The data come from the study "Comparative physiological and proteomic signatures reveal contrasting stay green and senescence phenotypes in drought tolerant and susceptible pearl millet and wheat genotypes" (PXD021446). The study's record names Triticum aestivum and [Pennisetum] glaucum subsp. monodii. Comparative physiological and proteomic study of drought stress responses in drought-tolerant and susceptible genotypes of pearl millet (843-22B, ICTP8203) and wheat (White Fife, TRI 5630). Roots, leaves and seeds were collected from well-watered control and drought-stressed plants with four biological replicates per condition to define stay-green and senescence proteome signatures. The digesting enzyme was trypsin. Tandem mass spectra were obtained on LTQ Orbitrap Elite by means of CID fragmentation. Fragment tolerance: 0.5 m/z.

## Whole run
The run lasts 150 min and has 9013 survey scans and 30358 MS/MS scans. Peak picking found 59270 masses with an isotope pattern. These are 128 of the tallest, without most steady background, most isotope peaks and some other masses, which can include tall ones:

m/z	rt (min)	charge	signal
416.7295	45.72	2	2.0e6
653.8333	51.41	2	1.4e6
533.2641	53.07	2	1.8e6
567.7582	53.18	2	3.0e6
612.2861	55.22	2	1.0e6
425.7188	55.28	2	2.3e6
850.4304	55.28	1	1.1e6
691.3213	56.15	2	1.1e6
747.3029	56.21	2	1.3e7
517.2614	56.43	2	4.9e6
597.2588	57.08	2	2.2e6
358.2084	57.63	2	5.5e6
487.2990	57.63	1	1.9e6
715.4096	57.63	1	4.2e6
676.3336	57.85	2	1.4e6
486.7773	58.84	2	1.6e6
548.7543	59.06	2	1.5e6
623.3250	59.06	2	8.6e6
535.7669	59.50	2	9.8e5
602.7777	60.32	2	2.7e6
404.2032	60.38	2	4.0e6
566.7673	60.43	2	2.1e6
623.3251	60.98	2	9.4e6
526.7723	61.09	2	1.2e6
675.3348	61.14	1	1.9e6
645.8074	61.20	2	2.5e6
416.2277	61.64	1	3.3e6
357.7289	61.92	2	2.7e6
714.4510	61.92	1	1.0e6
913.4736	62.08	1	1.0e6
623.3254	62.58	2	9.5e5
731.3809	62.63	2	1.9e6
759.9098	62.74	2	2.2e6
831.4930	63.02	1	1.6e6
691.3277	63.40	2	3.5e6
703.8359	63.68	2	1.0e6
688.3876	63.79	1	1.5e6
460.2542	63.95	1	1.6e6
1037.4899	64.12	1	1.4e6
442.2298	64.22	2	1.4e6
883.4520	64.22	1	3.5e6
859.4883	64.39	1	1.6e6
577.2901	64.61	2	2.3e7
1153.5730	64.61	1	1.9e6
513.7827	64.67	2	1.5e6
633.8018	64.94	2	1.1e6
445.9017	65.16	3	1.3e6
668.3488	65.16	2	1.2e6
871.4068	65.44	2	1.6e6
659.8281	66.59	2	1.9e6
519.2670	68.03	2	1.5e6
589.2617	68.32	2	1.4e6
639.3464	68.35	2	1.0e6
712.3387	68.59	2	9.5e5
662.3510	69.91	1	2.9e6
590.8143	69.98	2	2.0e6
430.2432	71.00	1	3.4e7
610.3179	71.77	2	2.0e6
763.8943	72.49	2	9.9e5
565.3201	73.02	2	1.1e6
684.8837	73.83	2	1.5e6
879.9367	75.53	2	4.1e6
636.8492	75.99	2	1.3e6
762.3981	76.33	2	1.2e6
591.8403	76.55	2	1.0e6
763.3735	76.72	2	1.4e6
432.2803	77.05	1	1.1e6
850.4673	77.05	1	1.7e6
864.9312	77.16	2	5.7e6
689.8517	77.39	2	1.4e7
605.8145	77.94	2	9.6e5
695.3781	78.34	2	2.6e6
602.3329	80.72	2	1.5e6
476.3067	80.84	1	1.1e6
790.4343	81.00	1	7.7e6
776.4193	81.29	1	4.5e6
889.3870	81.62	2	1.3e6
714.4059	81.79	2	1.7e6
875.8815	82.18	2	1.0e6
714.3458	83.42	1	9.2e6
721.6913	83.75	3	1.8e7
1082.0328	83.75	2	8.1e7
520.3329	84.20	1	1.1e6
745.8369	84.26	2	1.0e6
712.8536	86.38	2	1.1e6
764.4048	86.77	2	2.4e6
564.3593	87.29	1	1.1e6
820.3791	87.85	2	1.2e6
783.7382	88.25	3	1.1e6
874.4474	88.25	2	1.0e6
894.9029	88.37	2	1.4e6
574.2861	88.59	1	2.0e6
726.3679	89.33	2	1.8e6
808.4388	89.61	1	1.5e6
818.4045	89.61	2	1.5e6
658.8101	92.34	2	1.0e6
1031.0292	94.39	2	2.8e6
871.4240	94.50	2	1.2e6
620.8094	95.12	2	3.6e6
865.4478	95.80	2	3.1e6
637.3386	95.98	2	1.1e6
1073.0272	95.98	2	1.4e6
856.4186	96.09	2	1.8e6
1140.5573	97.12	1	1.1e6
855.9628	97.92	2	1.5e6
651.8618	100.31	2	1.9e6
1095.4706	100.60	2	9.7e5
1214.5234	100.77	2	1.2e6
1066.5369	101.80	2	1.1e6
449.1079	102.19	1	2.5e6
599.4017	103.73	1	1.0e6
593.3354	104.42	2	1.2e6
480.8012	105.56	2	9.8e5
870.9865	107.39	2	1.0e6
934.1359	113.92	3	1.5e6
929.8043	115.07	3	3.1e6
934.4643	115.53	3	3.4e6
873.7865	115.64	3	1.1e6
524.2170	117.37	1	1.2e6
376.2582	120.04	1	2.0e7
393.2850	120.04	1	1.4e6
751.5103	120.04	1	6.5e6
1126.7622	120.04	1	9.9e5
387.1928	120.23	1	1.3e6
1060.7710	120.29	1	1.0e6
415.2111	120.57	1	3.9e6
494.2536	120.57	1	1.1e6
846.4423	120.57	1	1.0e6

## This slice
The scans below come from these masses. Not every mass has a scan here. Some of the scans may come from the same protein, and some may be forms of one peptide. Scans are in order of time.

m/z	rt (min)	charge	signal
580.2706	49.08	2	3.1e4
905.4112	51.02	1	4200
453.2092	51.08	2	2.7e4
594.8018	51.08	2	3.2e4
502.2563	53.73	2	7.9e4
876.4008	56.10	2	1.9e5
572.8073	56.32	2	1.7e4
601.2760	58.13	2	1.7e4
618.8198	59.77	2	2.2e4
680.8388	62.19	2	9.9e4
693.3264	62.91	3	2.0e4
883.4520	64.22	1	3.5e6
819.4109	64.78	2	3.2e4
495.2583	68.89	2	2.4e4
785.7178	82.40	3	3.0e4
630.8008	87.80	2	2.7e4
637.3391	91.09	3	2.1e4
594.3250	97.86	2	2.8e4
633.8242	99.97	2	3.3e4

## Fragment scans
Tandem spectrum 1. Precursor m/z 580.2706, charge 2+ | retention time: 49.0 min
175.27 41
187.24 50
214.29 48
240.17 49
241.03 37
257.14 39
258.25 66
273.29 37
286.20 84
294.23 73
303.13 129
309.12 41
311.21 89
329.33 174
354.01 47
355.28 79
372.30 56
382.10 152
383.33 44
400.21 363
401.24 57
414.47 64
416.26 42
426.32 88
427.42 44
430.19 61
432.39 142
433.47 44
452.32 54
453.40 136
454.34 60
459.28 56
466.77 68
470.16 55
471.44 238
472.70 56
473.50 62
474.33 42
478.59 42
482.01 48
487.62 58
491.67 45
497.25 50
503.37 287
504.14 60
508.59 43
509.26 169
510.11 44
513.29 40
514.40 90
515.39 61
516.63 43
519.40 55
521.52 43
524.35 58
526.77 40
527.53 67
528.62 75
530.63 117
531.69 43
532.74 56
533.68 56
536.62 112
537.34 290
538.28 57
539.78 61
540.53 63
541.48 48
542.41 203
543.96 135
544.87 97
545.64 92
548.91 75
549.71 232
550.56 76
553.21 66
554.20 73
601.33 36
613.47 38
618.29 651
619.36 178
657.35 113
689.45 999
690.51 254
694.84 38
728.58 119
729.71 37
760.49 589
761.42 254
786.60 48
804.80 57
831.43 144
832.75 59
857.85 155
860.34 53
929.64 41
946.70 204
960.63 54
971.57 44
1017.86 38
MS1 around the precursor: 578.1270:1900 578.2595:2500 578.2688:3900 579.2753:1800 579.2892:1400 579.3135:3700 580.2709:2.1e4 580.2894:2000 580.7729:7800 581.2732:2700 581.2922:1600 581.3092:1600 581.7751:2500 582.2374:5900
Sequence: AGAEAAADSSGPR, 0.99
Peaks accounted for:
y7 689.45
y6 618.29
y8 760.49
b5 400.21
y5 503.37
y7 M+1 690.51
y8 M+1 761.42
b6 471.44
b7 542.41
y6 M+1 619.36
y3 or b4 329.33
b10 or y9 831.43
b6-18 453.40
b8 657.35
a7 514.40
b4-18 311.21
b7-18 524.35
b5 M+1 401.24
a5 372.30
y10 960.63
y1 175.27
y6-17 601.33

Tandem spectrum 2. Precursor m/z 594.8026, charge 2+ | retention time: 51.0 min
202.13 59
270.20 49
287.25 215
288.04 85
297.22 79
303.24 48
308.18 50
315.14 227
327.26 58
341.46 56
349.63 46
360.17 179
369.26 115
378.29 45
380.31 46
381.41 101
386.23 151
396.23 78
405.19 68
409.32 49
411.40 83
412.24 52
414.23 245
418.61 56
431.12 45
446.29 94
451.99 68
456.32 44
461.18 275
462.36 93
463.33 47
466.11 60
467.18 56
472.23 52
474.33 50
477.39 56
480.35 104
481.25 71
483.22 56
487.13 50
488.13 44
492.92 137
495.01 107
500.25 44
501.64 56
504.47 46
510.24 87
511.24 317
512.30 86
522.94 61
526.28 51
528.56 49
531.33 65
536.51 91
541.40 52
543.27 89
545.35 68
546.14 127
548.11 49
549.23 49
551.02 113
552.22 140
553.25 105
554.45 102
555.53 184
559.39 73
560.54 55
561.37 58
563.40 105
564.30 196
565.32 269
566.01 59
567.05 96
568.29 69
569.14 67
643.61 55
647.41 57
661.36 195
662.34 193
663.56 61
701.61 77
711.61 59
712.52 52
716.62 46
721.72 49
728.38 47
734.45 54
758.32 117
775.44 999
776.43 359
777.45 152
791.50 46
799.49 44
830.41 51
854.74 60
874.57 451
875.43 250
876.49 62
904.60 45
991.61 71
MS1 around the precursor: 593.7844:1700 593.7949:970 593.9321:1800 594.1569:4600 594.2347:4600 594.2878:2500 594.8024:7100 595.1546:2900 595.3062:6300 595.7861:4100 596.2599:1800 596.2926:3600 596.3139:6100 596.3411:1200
Sequence: SGGLVNAETGQR, 0.99
Peaks accounted for:
y7 775.44
y8 874.57
y7 M+1 776.43
b6-17 511.24
y4 461.18
y8 M+1 875.43
b5 414.23
b4 315.14
a4 287.25
y6 661.36
y3 360.17
a5 386.23
y7-17 758.32
y4 M+1 462.36
b6-18 510.24
b6-17 M+1 512.30
b4-18 297.22
b5-18 396.23
b3 202.13
y2 303.24
b8 728.38

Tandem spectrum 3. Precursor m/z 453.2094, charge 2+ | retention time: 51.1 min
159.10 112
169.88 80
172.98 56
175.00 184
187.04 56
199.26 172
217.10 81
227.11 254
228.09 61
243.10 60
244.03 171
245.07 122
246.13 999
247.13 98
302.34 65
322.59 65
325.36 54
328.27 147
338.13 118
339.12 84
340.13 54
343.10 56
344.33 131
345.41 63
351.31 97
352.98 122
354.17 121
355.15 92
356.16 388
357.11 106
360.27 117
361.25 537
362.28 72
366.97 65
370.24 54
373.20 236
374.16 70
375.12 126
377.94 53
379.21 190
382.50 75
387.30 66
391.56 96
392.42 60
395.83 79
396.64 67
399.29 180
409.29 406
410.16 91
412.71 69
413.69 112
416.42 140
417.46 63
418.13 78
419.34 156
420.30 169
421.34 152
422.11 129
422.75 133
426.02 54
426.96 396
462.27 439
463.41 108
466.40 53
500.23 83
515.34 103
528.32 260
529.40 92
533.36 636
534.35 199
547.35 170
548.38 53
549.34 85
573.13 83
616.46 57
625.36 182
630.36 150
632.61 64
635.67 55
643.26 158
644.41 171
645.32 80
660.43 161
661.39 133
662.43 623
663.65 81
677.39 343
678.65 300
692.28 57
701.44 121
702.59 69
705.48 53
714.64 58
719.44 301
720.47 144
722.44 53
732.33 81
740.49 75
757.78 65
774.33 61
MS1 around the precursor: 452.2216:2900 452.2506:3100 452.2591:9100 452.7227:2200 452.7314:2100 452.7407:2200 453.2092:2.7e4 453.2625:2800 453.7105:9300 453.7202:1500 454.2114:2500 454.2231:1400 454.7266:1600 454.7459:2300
Sequence: WGEATDAR, 0.99
Peaks accounted for:
y2 246.13
y5 533.36
y6 662.43
y3 361.25
y4 462.27
y7 719.44
b3 373.20
y5 M+1 534.35
y1 175.00
b2 244.03
b6 660.43
y7 M+1 720.47
y4 M+1 463.41
y3 M+1 362.28
b3 M+1 374.16

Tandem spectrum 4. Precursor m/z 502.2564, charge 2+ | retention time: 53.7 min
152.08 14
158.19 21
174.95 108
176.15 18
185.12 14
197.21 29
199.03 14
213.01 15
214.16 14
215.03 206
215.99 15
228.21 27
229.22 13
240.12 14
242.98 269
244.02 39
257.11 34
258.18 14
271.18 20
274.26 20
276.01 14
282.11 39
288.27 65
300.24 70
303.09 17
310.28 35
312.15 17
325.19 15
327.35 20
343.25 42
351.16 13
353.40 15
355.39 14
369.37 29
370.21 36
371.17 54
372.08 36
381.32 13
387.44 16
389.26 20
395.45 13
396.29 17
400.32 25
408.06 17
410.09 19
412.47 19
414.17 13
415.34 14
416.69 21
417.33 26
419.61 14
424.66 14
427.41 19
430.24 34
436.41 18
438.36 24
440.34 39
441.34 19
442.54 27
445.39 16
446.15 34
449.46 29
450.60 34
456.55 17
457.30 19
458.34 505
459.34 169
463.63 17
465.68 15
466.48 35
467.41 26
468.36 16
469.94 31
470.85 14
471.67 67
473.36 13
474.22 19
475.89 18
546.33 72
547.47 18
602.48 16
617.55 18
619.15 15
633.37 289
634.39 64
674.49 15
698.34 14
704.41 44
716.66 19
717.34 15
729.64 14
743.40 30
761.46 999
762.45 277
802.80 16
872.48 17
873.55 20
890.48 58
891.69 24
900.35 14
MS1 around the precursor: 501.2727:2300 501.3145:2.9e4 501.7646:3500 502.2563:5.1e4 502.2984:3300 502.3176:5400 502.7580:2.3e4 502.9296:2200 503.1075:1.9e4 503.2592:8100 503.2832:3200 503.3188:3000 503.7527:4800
Sequence: LEGASEELR, 0.99
Peaks accounted for:
y7 761.46
b5 458.34
y5 633.37
y7 M+1 762.45
a2 215.03
b5 M+1 459.34
y4 546.33
b3 300.24
y2 288.27
y5 M+1 634.39
y8 890.48
b4 371.17
y6 704.41
a4 343.25
b3-18 282.11
b5-18 440.34
a5 430.24
y7-18 743.40
y3 417.33
y3-17 400.32
y1-17 158.19
y4 M+1 547.47

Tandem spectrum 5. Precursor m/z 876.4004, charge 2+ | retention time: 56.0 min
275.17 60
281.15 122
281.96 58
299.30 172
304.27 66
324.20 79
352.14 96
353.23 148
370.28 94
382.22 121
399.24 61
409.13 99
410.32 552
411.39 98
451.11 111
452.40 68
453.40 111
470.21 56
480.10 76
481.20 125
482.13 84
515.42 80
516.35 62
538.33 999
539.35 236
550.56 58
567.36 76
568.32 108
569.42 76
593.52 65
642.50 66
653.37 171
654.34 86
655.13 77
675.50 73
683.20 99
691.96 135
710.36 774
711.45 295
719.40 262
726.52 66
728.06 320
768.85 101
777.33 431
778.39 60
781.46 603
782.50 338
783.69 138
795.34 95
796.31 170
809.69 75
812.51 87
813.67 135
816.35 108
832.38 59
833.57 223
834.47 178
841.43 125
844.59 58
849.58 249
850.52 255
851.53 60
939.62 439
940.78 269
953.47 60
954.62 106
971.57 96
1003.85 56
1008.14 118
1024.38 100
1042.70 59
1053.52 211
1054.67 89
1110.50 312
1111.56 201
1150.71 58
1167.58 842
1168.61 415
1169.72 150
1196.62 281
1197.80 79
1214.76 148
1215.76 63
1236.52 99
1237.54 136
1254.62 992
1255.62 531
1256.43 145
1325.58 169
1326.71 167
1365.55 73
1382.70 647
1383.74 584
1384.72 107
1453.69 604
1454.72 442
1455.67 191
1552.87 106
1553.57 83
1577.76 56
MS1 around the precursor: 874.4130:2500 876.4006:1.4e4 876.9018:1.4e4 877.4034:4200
Sequence: QAVAGASGGNASAGDSFER, 0.99
Peaks accounted for:
y4 538.33
y13 1254.62
y12 1167.58
y6 710.36
y15 1382.70
y16 1453.69
y7 781.46
y15 M+1 1383.74
b5-17 410.32
y13 M+1 1255.62
y16 M+1 1454.72
y9 939.62
y17^2 777.33
y12 M+1 1168.61
y7 M+1 782.50
y11 1110.50
y6 M+1 711.45
b15-18 1196.62
y9 M+1 940.78
y8-18 850.52
y4 M+1 539.35
y10 1053.52
y11 M+1 1111.56
b3 299.30
y5 653.37
y14 1325.58
y14 M+1 1326.71
b4-17 353.23
y13-17 1237.54
y15^2 691.96
b3-18 281.15
b7-17 568.32
y17 1552.87
b5-17 M+1 411.39
b12 971.57
b4 370.28
y10 M+1 1054.67
y18^2 812.51
y5 M+1 654.34
b15-18 M+1 1197.80
b7-18 567.36
y15-17 1365.55
y2 304.27
b8 642.50
a5 399.24
b12-18 953.47
y8-18 M+1 851.53
b13 1042.70
b18 1577.76

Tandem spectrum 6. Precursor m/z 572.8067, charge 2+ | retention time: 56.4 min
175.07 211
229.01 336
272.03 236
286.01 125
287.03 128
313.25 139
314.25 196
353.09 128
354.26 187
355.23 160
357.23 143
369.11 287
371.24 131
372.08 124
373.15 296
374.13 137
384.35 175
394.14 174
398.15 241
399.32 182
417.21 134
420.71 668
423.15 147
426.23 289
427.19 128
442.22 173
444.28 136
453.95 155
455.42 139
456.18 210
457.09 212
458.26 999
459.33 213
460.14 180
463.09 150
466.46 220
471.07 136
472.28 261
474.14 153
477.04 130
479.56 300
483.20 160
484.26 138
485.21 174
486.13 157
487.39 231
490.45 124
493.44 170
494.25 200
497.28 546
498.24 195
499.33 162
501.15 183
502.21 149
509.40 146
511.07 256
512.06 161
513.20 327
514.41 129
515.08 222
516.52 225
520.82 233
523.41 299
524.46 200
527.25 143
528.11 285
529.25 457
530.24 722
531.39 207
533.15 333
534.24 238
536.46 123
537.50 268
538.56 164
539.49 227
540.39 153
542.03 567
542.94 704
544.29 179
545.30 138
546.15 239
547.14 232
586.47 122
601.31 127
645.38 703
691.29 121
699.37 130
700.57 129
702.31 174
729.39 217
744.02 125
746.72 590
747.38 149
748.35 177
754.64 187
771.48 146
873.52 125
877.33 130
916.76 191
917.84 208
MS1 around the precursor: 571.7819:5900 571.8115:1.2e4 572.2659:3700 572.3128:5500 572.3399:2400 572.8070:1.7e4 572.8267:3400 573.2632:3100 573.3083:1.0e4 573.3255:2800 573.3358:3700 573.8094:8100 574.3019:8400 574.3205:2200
Sequence: NNGLTGEK[Carbamyl]LR, 0.85
Peaks accounted for:
y5 645.38
y6 746.72
b2 229.01
y1 175.07
b5-17 483.20
a4 371.24
b3 286.01

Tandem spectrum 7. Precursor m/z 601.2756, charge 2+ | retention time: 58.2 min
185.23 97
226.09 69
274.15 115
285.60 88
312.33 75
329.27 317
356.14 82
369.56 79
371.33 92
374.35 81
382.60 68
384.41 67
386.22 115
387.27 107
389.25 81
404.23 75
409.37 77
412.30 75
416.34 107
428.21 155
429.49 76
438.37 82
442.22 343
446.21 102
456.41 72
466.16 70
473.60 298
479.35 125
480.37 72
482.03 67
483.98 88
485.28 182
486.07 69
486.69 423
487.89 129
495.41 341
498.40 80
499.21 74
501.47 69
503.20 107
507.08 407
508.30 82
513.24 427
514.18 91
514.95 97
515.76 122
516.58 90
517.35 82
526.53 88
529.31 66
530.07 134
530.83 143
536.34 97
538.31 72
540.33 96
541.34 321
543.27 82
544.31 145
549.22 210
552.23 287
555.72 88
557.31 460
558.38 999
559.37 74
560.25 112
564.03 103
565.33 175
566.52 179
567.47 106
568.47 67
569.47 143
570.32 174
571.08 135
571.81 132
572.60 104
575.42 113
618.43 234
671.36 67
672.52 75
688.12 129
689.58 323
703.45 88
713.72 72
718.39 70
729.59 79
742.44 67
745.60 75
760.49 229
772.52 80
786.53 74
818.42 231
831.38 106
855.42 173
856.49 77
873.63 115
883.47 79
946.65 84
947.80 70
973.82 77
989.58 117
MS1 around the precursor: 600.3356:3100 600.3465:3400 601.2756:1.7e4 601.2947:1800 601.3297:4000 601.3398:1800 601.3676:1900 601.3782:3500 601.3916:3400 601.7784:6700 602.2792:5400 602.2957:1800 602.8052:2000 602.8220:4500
Compared with scan 1, this peptide measures about 42.01 Da heavier. The peaks in common include scan 1's y5, y6, y7 and y8. Shifted by that mass: that scan's b5 to 442.22, b6 to 513.24.
Sequence: [Acetyl]-AGAEAAADSSGPR, 0.99
Peaks accounted for:
b6 513.24
b5 442.22
b6-18 495.41
y7 689.58
y3 329.27
y6 618.43
y8 760.49
b10-18 855.42
b10 873.63
y4 416.34
y5 503.20
y9 831.38
b4 371.33
b6 M+1 514.18
b10-18 M+1 856.49
y7-17 672.52
y3-17 312.33
b9 786.53
y8-18 742.44

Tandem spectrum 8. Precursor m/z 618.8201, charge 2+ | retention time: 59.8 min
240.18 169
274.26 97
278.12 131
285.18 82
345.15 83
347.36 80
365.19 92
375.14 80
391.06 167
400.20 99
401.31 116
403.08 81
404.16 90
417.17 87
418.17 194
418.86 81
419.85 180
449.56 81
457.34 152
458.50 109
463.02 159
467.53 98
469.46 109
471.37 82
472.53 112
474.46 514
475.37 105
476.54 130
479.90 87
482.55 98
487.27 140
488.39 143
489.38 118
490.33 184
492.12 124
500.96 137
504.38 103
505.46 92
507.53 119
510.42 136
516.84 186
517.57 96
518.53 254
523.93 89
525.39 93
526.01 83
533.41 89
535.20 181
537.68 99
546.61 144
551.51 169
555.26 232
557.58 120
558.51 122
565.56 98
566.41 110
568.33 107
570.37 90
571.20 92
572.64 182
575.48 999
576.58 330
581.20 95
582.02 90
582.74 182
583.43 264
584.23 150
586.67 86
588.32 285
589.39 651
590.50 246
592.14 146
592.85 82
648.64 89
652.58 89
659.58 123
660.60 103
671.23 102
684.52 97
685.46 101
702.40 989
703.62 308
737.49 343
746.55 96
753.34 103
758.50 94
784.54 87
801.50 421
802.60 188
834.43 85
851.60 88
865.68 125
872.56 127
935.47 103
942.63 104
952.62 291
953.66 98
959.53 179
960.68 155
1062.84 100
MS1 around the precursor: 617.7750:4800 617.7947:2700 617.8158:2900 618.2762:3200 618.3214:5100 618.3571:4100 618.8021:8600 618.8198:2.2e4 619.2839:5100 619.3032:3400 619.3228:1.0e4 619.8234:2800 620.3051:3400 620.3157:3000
Sequence: YNSAVLDGAK[Carbamyl]R, 0.85
Peaks accounted for:
y6 702.40
y5 589.39
y4 474.46
y7 801.50
y5 M+1 590.50
b4-18 418.17
y7 M+1 802.60
b5 535.20
y9 959.53
b2 278.12
y8 872.56
y4 M+1 475.37
b3 365.19
b3-18 347.36

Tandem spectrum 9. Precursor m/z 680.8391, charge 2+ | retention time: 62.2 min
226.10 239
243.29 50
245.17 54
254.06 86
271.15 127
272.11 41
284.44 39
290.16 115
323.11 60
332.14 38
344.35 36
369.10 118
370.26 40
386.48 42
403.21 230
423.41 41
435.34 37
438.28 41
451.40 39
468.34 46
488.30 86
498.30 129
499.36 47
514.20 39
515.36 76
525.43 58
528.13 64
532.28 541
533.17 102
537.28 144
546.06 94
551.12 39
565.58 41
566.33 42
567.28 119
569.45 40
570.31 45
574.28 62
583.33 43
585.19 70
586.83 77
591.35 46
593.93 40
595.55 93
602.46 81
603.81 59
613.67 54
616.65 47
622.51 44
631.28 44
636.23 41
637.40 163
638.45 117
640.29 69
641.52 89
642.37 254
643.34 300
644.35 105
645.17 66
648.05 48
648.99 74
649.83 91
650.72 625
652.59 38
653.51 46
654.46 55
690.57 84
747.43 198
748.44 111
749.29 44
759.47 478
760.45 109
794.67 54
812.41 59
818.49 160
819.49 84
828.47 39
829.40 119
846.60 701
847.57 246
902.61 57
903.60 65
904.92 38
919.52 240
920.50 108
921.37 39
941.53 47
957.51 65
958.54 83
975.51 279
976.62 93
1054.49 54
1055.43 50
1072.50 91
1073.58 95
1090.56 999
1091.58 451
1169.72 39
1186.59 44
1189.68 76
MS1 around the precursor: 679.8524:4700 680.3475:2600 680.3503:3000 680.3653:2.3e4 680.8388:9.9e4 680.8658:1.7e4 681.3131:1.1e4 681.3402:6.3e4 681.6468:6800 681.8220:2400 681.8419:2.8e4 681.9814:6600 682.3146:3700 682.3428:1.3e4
Sequence: K[Carbamyl]VDESVQELDR, 0.80; else [Carbamyl]-KVDESVQELDR, 0.10
The peaks do not settle the modification site.
Peaks accounted for (first sequence):
y9 1090.56
y7 846.60
y4 532.28
y6 759.47
y9 M+1 1091.58
y5-17 643.34
y8 975.51
y5-18 642.37
y7 M+1 847.57
y3 403.21
b4-17 498.30
b2 271.15
b7 829.40
b3-17 369.10
y2 290.16
y6 M+1 760.45
y5-17 M+1 644.35
y4 M+1 533.17
y9^2 546.06
y10^2 595.55
y8 M+1 976.62
y9-18 1072.50
y8^2 488.30
b8 958.54
y10 1189.68
y8-18 957.51
a5 574.28
b7-17 812.41
b9-17 1054.49
a2 243.29
b8-17 941.53
b4-17 M+1 499.36
b10 1186.59
b3-17 M+1 370.26
y7-18 828.47

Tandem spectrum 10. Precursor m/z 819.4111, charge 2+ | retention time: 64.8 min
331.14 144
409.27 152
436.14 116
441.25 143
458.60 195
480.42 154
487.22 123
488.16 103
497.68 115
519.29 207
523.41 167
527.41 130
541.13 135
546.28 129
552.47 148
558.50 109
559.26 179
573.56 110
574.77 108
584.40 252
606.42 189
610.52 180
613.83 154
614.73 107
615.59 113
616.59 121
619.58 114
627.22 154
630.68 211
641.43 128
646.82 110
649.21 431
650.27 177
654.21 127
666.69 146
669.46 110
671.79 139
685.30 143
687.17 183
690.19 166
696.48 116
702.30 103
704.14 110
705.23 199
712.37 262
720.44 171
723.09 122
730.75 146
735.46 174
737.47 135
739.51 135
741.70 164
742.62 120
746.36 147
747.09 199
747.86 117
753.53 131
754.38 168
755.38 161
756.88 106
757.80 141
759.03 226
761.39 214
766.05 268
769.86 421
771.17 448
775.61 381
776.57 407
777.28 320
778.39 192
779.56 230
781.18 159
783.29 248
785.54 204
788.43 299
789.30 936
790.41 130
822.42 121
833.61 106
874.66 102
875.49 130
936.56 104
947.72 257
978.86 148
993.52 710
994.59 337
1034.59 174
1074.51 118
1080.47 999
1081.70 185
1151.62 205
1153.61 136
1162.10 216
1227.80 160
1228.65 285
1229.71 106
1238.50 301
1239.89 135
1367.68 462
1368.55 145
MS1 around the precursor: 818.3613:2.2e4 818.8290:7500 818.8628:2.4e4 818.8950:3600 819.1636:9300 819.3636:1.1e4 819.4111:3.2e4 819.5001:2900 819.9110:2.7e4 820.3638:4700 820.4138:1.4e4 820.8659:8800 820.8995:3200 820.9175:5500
Sequence: K[Carbamyl]VESASGDTNFQALK, 0.80; else [Carbamyl]-KVESASGDTNFQALK, 0.10
The peaks do not settle the modification site.
Peaks accounted for (first sequence):
y10 1080.47
y9 993.52
y13 1367.68
y9 M+1 994.59
y12 1238.50
y11 1151.62
y5 606.42
y6 720.44
b6-18 627.22
y13 M+1 1368.55
y3 331.14
y4-18 441.25
b7-17 685.30
b5-17 or y10^2 541.13
b4 487.22
y8 936.56
b7 702.30

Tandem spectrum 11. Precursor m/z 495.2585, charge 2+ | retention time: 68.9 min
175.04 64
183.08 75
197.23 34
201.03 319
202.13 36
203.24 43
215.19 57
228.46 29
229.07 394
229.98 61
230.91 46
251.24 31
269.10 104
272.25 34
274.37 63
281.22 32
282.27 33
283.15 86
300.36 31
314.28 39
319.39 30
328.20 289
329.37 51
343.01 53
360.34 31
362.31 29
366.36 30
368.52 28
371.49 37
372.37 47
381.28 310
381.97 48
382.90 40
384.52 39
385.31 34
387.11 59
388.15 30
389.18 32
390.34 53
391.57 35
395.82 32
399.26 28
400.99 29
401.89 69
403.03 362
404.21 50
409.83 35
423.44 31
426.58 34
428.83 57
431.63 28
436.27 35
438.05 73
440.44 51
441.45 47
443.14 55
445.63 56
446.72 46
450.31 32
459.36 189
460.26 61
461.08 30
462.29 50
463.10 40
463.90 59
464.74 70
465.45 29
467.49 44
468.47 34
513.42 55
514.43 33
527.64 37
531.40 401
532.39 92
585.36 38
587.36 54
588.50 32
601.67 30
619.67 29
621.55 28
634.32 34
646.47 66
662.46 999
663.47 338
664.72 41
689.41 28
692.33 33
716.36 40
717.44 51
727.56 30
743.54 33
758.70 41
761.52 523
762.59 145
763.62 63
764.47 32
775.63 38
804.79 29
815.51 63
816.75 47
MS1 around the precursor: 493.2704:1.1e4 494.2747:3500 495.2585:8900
Sequence: DLVMQEVR, 0.99
Peaks accounted for:
y5 662.46
y6 761.52
y4 531.40
b2 229.07
y3 403.03
y5 M+1 663.47
a2 201.03
y6^2 381.28
b3 328.20
b4 459.36
y6 M+1 762.59
y4 M+1 532.39
y2 274.37
b7 815.51
b4 M+1 460.26
b5 587.36
y3 M+1 404.21
b6 716.36

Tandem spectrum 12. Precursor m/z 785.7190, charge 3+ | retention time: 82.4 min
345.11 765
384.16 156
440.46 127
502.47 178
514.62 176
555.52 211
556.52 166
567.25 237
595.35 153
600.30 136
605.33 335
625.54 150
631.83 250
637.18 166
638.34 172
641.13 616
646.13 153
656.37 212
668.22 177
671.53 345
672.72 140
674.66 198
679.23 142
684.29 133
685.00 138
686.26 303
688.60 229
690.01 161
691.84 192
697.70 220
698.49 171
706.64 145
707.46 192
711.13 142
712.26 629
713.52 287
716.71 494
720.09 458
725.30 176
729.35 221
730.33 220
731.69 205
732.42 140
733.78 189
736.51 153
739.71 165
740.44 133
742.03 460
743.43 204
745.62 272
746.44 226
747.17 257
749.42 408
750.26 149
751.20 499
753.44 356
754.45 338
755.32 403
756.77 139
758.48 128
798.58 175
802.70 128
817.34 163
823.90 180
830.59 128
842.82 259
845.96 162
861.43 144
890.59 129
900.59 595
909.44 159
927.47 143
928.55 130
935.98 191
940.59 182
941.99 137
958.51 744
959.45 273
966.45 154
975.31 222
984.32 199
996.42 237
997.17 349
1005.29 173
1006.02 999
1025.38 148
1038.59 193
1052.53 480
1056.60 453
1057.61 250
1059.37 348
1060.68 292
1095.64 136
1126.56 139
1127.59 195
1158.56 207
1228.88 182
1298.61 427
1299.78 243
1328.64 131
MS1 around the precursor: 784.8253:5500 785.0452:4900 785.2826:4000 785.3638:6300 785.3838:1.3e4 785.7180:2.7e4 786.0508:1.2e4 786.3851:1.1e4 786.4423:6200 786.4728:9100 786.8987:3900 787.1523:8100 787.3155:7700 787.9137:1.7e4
Sequence: VFANPAADTAPATAPEM[Oxidation]QPIPTQ via the M+1 peak, 0.90
Peaks accounted for:
y3 345.11
b10 958.51
b14-18^2 641.13
b18^2 900.59
y9 1056.60
b14 1298.61
b7 671.53
b13-18^2 605.33
y9 M+1 1057.61
y10 1127.59
b7 M+1 672.72
b12 1126.56
b6 600.30
y7 830.59

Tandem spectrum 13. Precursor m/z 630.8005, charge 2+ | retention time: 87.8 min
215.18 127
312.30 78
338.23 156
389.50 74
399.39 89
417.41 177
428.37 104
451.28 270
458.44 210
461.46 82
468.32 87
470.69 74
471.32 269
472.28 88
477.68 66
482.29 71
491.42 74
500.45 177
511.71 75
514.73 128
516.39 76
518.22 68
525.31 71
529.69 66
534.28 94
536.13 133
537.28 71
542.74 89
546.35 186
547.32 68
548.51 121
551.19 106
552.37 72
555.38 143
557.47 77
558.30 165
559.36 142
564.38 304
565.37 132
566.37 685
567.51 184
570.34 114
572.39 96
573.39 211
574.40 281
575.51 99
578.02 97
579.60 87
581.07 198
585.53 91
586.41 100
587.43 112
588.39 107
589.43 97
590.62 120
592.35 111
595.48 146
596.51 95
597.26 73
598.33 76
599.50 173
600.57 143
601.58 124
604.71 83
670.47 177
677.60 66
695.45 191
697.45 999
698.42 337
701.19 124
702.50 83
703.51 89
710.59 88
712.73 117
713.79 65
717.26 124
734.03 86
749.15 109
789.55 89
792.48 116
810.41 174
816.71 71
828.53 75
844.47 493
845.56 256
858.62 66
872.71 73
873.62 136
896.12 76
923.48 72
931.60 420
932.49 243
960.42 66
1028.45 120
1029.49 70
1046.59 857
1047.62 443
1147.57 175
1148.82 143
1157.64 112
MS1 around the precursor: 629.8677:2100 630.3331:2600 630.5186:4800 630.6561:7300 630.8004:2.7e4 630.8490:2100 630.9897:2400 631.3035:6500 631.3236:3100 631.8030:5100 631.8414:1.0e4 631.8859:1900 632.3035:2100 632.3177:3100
Sequence: LTDSFMDLYR, 0.99
Peaks accounted for:
y5 697.45
y8 1046.59
y4 566.37
y6 844.47
y8 M+1 1047.62
y7 931.60
y5 M+1 698.42
b5 564.38
y9^2 574.40
y3 451.28
y6 M+1 845.56
y7 M+1 932.49
b6 695.45
b5-18 546.35
y4 M+1 567.51
b4 417.41
y9 1147.57
b7 810.41
y2 338.23
b5 M+1 565.37
b2 215.18
b7-18 792.48
b4-18 399.39
b3-18 312.30
b8 923.48
b5-18 M+1 547.32

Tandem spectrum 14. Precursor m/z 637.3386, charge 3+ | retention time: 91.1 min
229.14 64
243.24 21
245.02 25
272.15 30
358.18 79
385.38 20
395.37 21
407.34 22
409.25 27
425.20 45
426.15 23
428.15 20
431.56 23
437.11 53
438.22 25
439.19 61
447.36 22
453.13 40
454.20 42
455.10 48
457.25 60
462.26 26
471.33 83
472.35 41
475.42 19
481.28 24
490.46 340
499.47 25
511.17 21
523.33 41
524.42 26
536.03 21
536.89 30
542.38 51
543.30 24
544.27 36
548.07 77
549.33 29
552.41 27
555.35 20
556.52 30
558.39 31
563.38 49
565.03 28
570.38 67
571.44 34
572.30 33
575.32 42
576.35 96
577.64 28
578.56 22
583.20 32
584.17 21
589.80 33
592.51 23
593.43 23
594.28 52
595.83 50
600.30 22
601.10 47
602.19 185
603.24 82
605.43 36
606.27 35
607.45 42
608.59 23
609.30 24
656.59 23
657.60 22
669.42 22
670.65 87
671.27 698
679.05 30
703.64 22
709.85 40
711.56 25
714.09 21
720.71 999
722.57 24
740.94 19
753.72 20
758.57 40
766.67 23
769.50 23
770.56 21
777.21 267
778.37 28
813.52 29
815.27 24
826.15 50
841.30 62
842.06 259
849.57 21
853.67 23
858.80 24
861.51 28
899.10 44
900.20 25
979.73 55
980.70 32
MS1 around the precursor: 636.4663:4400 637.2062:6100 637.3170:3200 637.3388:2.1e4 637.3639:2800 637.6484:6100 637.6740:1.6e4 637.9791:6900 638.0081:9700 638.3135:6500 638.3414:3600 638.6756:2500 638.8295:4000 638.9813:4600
Sequence: LDEIVVFDPLSHEQLR, 0.99
Peaks accounted for:
y12^2 720.71
y11^2 671.27
y8^2 490.46
y13^2 777.21
b4 471.33
b3 358.18
b5 570.38
b2 229.14
y6 769.50
b6 669.42

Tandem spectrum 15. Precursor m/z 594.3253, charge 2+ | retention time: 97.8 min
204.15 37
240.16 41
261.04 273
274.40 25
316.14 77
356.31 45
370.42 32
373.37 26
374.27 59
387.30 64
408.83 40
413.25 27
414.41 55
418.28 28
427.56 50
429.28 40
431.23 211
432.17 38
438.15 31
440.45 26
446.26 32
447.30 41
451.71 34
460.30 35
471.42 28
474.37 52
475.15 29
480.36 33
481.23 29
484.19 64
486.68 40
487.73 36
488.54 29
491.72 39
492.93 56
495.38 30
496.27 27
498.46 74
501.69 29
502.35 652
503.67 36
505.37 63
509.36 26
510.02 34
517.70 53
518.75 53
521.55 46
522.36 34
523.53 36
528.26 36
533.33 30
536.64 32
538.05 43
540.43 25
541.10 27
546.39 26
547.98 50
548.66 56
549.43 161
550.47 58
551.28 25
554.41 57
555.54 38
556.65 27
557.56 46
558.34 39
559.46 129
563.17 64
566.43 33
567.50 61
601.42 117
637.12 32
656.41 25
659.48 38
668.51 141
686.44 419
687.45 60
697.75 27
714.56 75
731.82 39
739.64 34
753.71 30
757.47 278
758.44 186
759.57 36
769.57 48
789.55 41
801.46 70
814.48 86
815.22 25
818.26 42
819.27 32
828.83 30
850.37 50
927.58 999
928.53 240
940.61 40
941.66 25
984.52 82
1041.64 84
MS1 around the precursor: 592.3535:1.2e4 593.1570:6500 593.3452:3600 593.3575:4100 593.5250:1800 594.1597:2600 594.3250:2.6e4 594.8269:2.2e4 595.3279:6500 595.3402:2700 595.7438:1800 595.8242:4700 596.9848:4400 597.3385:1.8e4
Sequence: APFASIVAGIGGQ, 0.99
Peaks accounted for:
b10 927.58
y6 502.35
b7 686.44
b8 757.47
y3 261.04
b10 M+1 928.53
y5 431.23
b7-18 668.51
a6 559.46
y7 601.42
b9 814.48
b12 1041.64
b11 984.52
b3 316.14
y9 801.46
b4 387.30
b7 M+1 687.45
y4 374.27
b5 474.37
y5 M+1 432.17
y2 204.15
a5 446.26
y5-18 413.25

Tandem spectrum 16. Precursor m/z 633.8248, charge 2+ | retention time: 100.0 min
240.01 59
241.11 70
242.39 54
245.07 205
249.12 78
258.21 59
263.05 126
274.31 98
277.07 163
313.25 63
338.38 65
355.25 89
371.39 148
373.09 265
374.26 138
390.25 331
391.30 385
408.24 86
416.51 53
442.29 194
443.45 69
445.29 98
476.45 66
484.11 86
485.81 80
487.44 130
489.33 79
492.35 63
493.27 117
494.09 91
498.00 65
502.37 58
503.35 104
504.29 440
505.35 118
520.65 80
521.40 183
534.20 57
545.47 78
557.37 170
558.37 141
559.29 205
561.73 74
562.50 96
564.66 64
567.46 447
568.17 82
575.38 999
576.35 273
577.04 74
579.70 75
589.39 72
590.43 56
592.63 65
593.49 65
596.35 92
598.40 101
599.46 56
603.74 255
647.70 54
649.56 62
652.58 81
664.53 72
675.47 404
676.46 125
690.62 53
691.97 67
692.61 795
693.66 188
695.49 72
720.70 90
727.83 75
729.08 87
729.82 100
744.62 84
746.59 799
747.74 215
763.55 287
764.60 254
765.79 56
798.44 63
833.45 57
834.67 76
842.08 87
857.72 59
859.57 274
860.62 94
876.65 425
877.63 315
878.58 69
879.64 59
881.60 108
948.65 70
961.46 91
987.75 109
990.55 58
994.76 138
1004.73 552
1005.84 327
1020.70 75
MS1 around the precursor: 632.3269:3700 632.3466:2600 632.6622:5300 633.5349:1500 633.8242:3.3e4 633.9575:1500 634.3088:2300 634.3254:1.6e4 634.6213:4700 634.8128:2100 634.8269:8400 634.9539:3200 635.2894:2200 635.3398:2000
Sequence: LYLMK[Carbamyl]ALQED, 0.90
Peaks accounted for:
y5 575.38
y6 746.59
b5 692.61
b8 1004.73
b9^2 567.46
y4 504.29
b7 876.65
b5-17 675.47
y3 391.30
b3 390.25
b8 M+1 1005.84
b6 763.55
b7-17 or y7-18 859.57
y5 M+1 576.35
y6 M+1 747.74
b5 M+1 693.66
b4 521.40
y5-18 557.37
b5-17 M+1 676.46
y4 M+1 505.35
b8-17 987.75
b4-18 503.35
a5 664.53
y8 990.55

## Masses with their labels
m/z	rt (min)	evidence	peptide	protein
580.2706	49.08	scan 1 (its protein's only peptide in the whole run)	AGAEAAADSSGPR	RNA helicase (A0A9R1FFW1) (rests on one peptide)
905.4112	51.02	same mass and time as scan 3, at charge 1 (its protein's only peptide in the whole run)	WGEATDAR	Carboxypeptidase (A0A3B5Y879) (rests on one peptide)
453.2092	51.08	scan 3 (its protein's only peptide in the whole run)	WGEATDAR	Carboxypeptidase (A0A3B5Y879) (rests on one peptide)
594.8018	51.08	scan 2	SGGLVNAETGQR	Chaperone protein ClpB1 (A0A3B5ZYT4)
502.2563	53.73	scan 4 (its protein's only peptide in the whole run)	LEGASEELR	Serine aminopeptidase S33 domain-containing protein (A0A3B6EIL9) (rests on one peptide)
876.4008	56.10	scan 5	QAVAGASGGNASAGDSFER	Chaperone protein ClpB1 (A0A3B5ZYT4)
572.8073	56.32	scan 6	NNGLTGEK[Carbamyl]LR	Eukaryotic translation initiation factor 3 subunit H (A0A9R1JG22)
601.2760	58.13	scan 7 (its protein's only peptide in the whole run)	[Acetyl]-AGAEAAADSSGPR	RNA helicase (A0A9R1FFW1) (rests on one peptide)
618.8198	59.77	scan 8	YNSAVLDGAK[Carbamyl]R	REF/SRPP-like protein (A0A9R1DKX6)
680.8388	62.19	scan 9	K[Carbamyl]VDESVQELDR (site uncertain)	REF/SRPP-like protein (A0A9R1DKX6)
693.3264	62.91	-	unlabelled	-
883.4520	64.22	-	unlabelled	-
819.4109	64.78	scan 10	K[Carbamyl]VESASGDTNFQALK (site uncertain)	Chaperone protein ClpB1 (A0A3B5ZYT4)
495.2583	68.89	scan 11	DLVMQEVR	Chaperone protein ClpB1 (A0A3B5ZYT4)
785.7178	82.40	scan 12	VFANPAADTAPATAPEM[Oxidation]QPIPTQ via the M+1 peak	REF/SRPP-like protein (A0A9R1DKX6)
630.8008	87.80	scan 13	LTDSFMDLYR	Eukaryotic translation initiation factor 3 subunit H (A0A9R1JG22)
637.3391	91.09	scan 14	LDEIVVFDPLSHEQLR	Chaperone protein ClpB1 (A0A3B5ZYT4)
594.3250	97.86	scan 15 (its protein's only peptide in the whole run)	APFASIVAGIGGQ	Gamma-gliadin (P08453) (rests on one peptide)
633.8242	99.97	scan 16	LYLMK[Carbamyl]ALQED	Eukaryotic translation initiation factor 3 subunit H (A0A9R1JG22)

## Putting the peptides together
- Scans 2, 5, 10, 11 and 14: 5 peptides of Chaperone protein ClpB1 (LOC123182660, A0A3B5ZYT4, Triticum aestivum). These scans cover residues 48-66, 154-168, 743-750, 761-776 and 865-876 of its 918 residues.
- Scans 6, 13 and 16: 3 peptides of Eukaryotic translation initiation factor 3 subunit H (CAMPLR22A2D_LOCUS2773, A0A9R1JG22, Triticum aestivum). These scans cover residues 160-179 and 334-343 of its 343 residues.
- Scans 8, 9 and 12: 3 peptides of REF/SRPP-like protein (CFC21_010695, A0A9R1DKX6, Triticum aestivum). These scans cover residues 101-111, 201-211 and 230-252 of its 252 residues.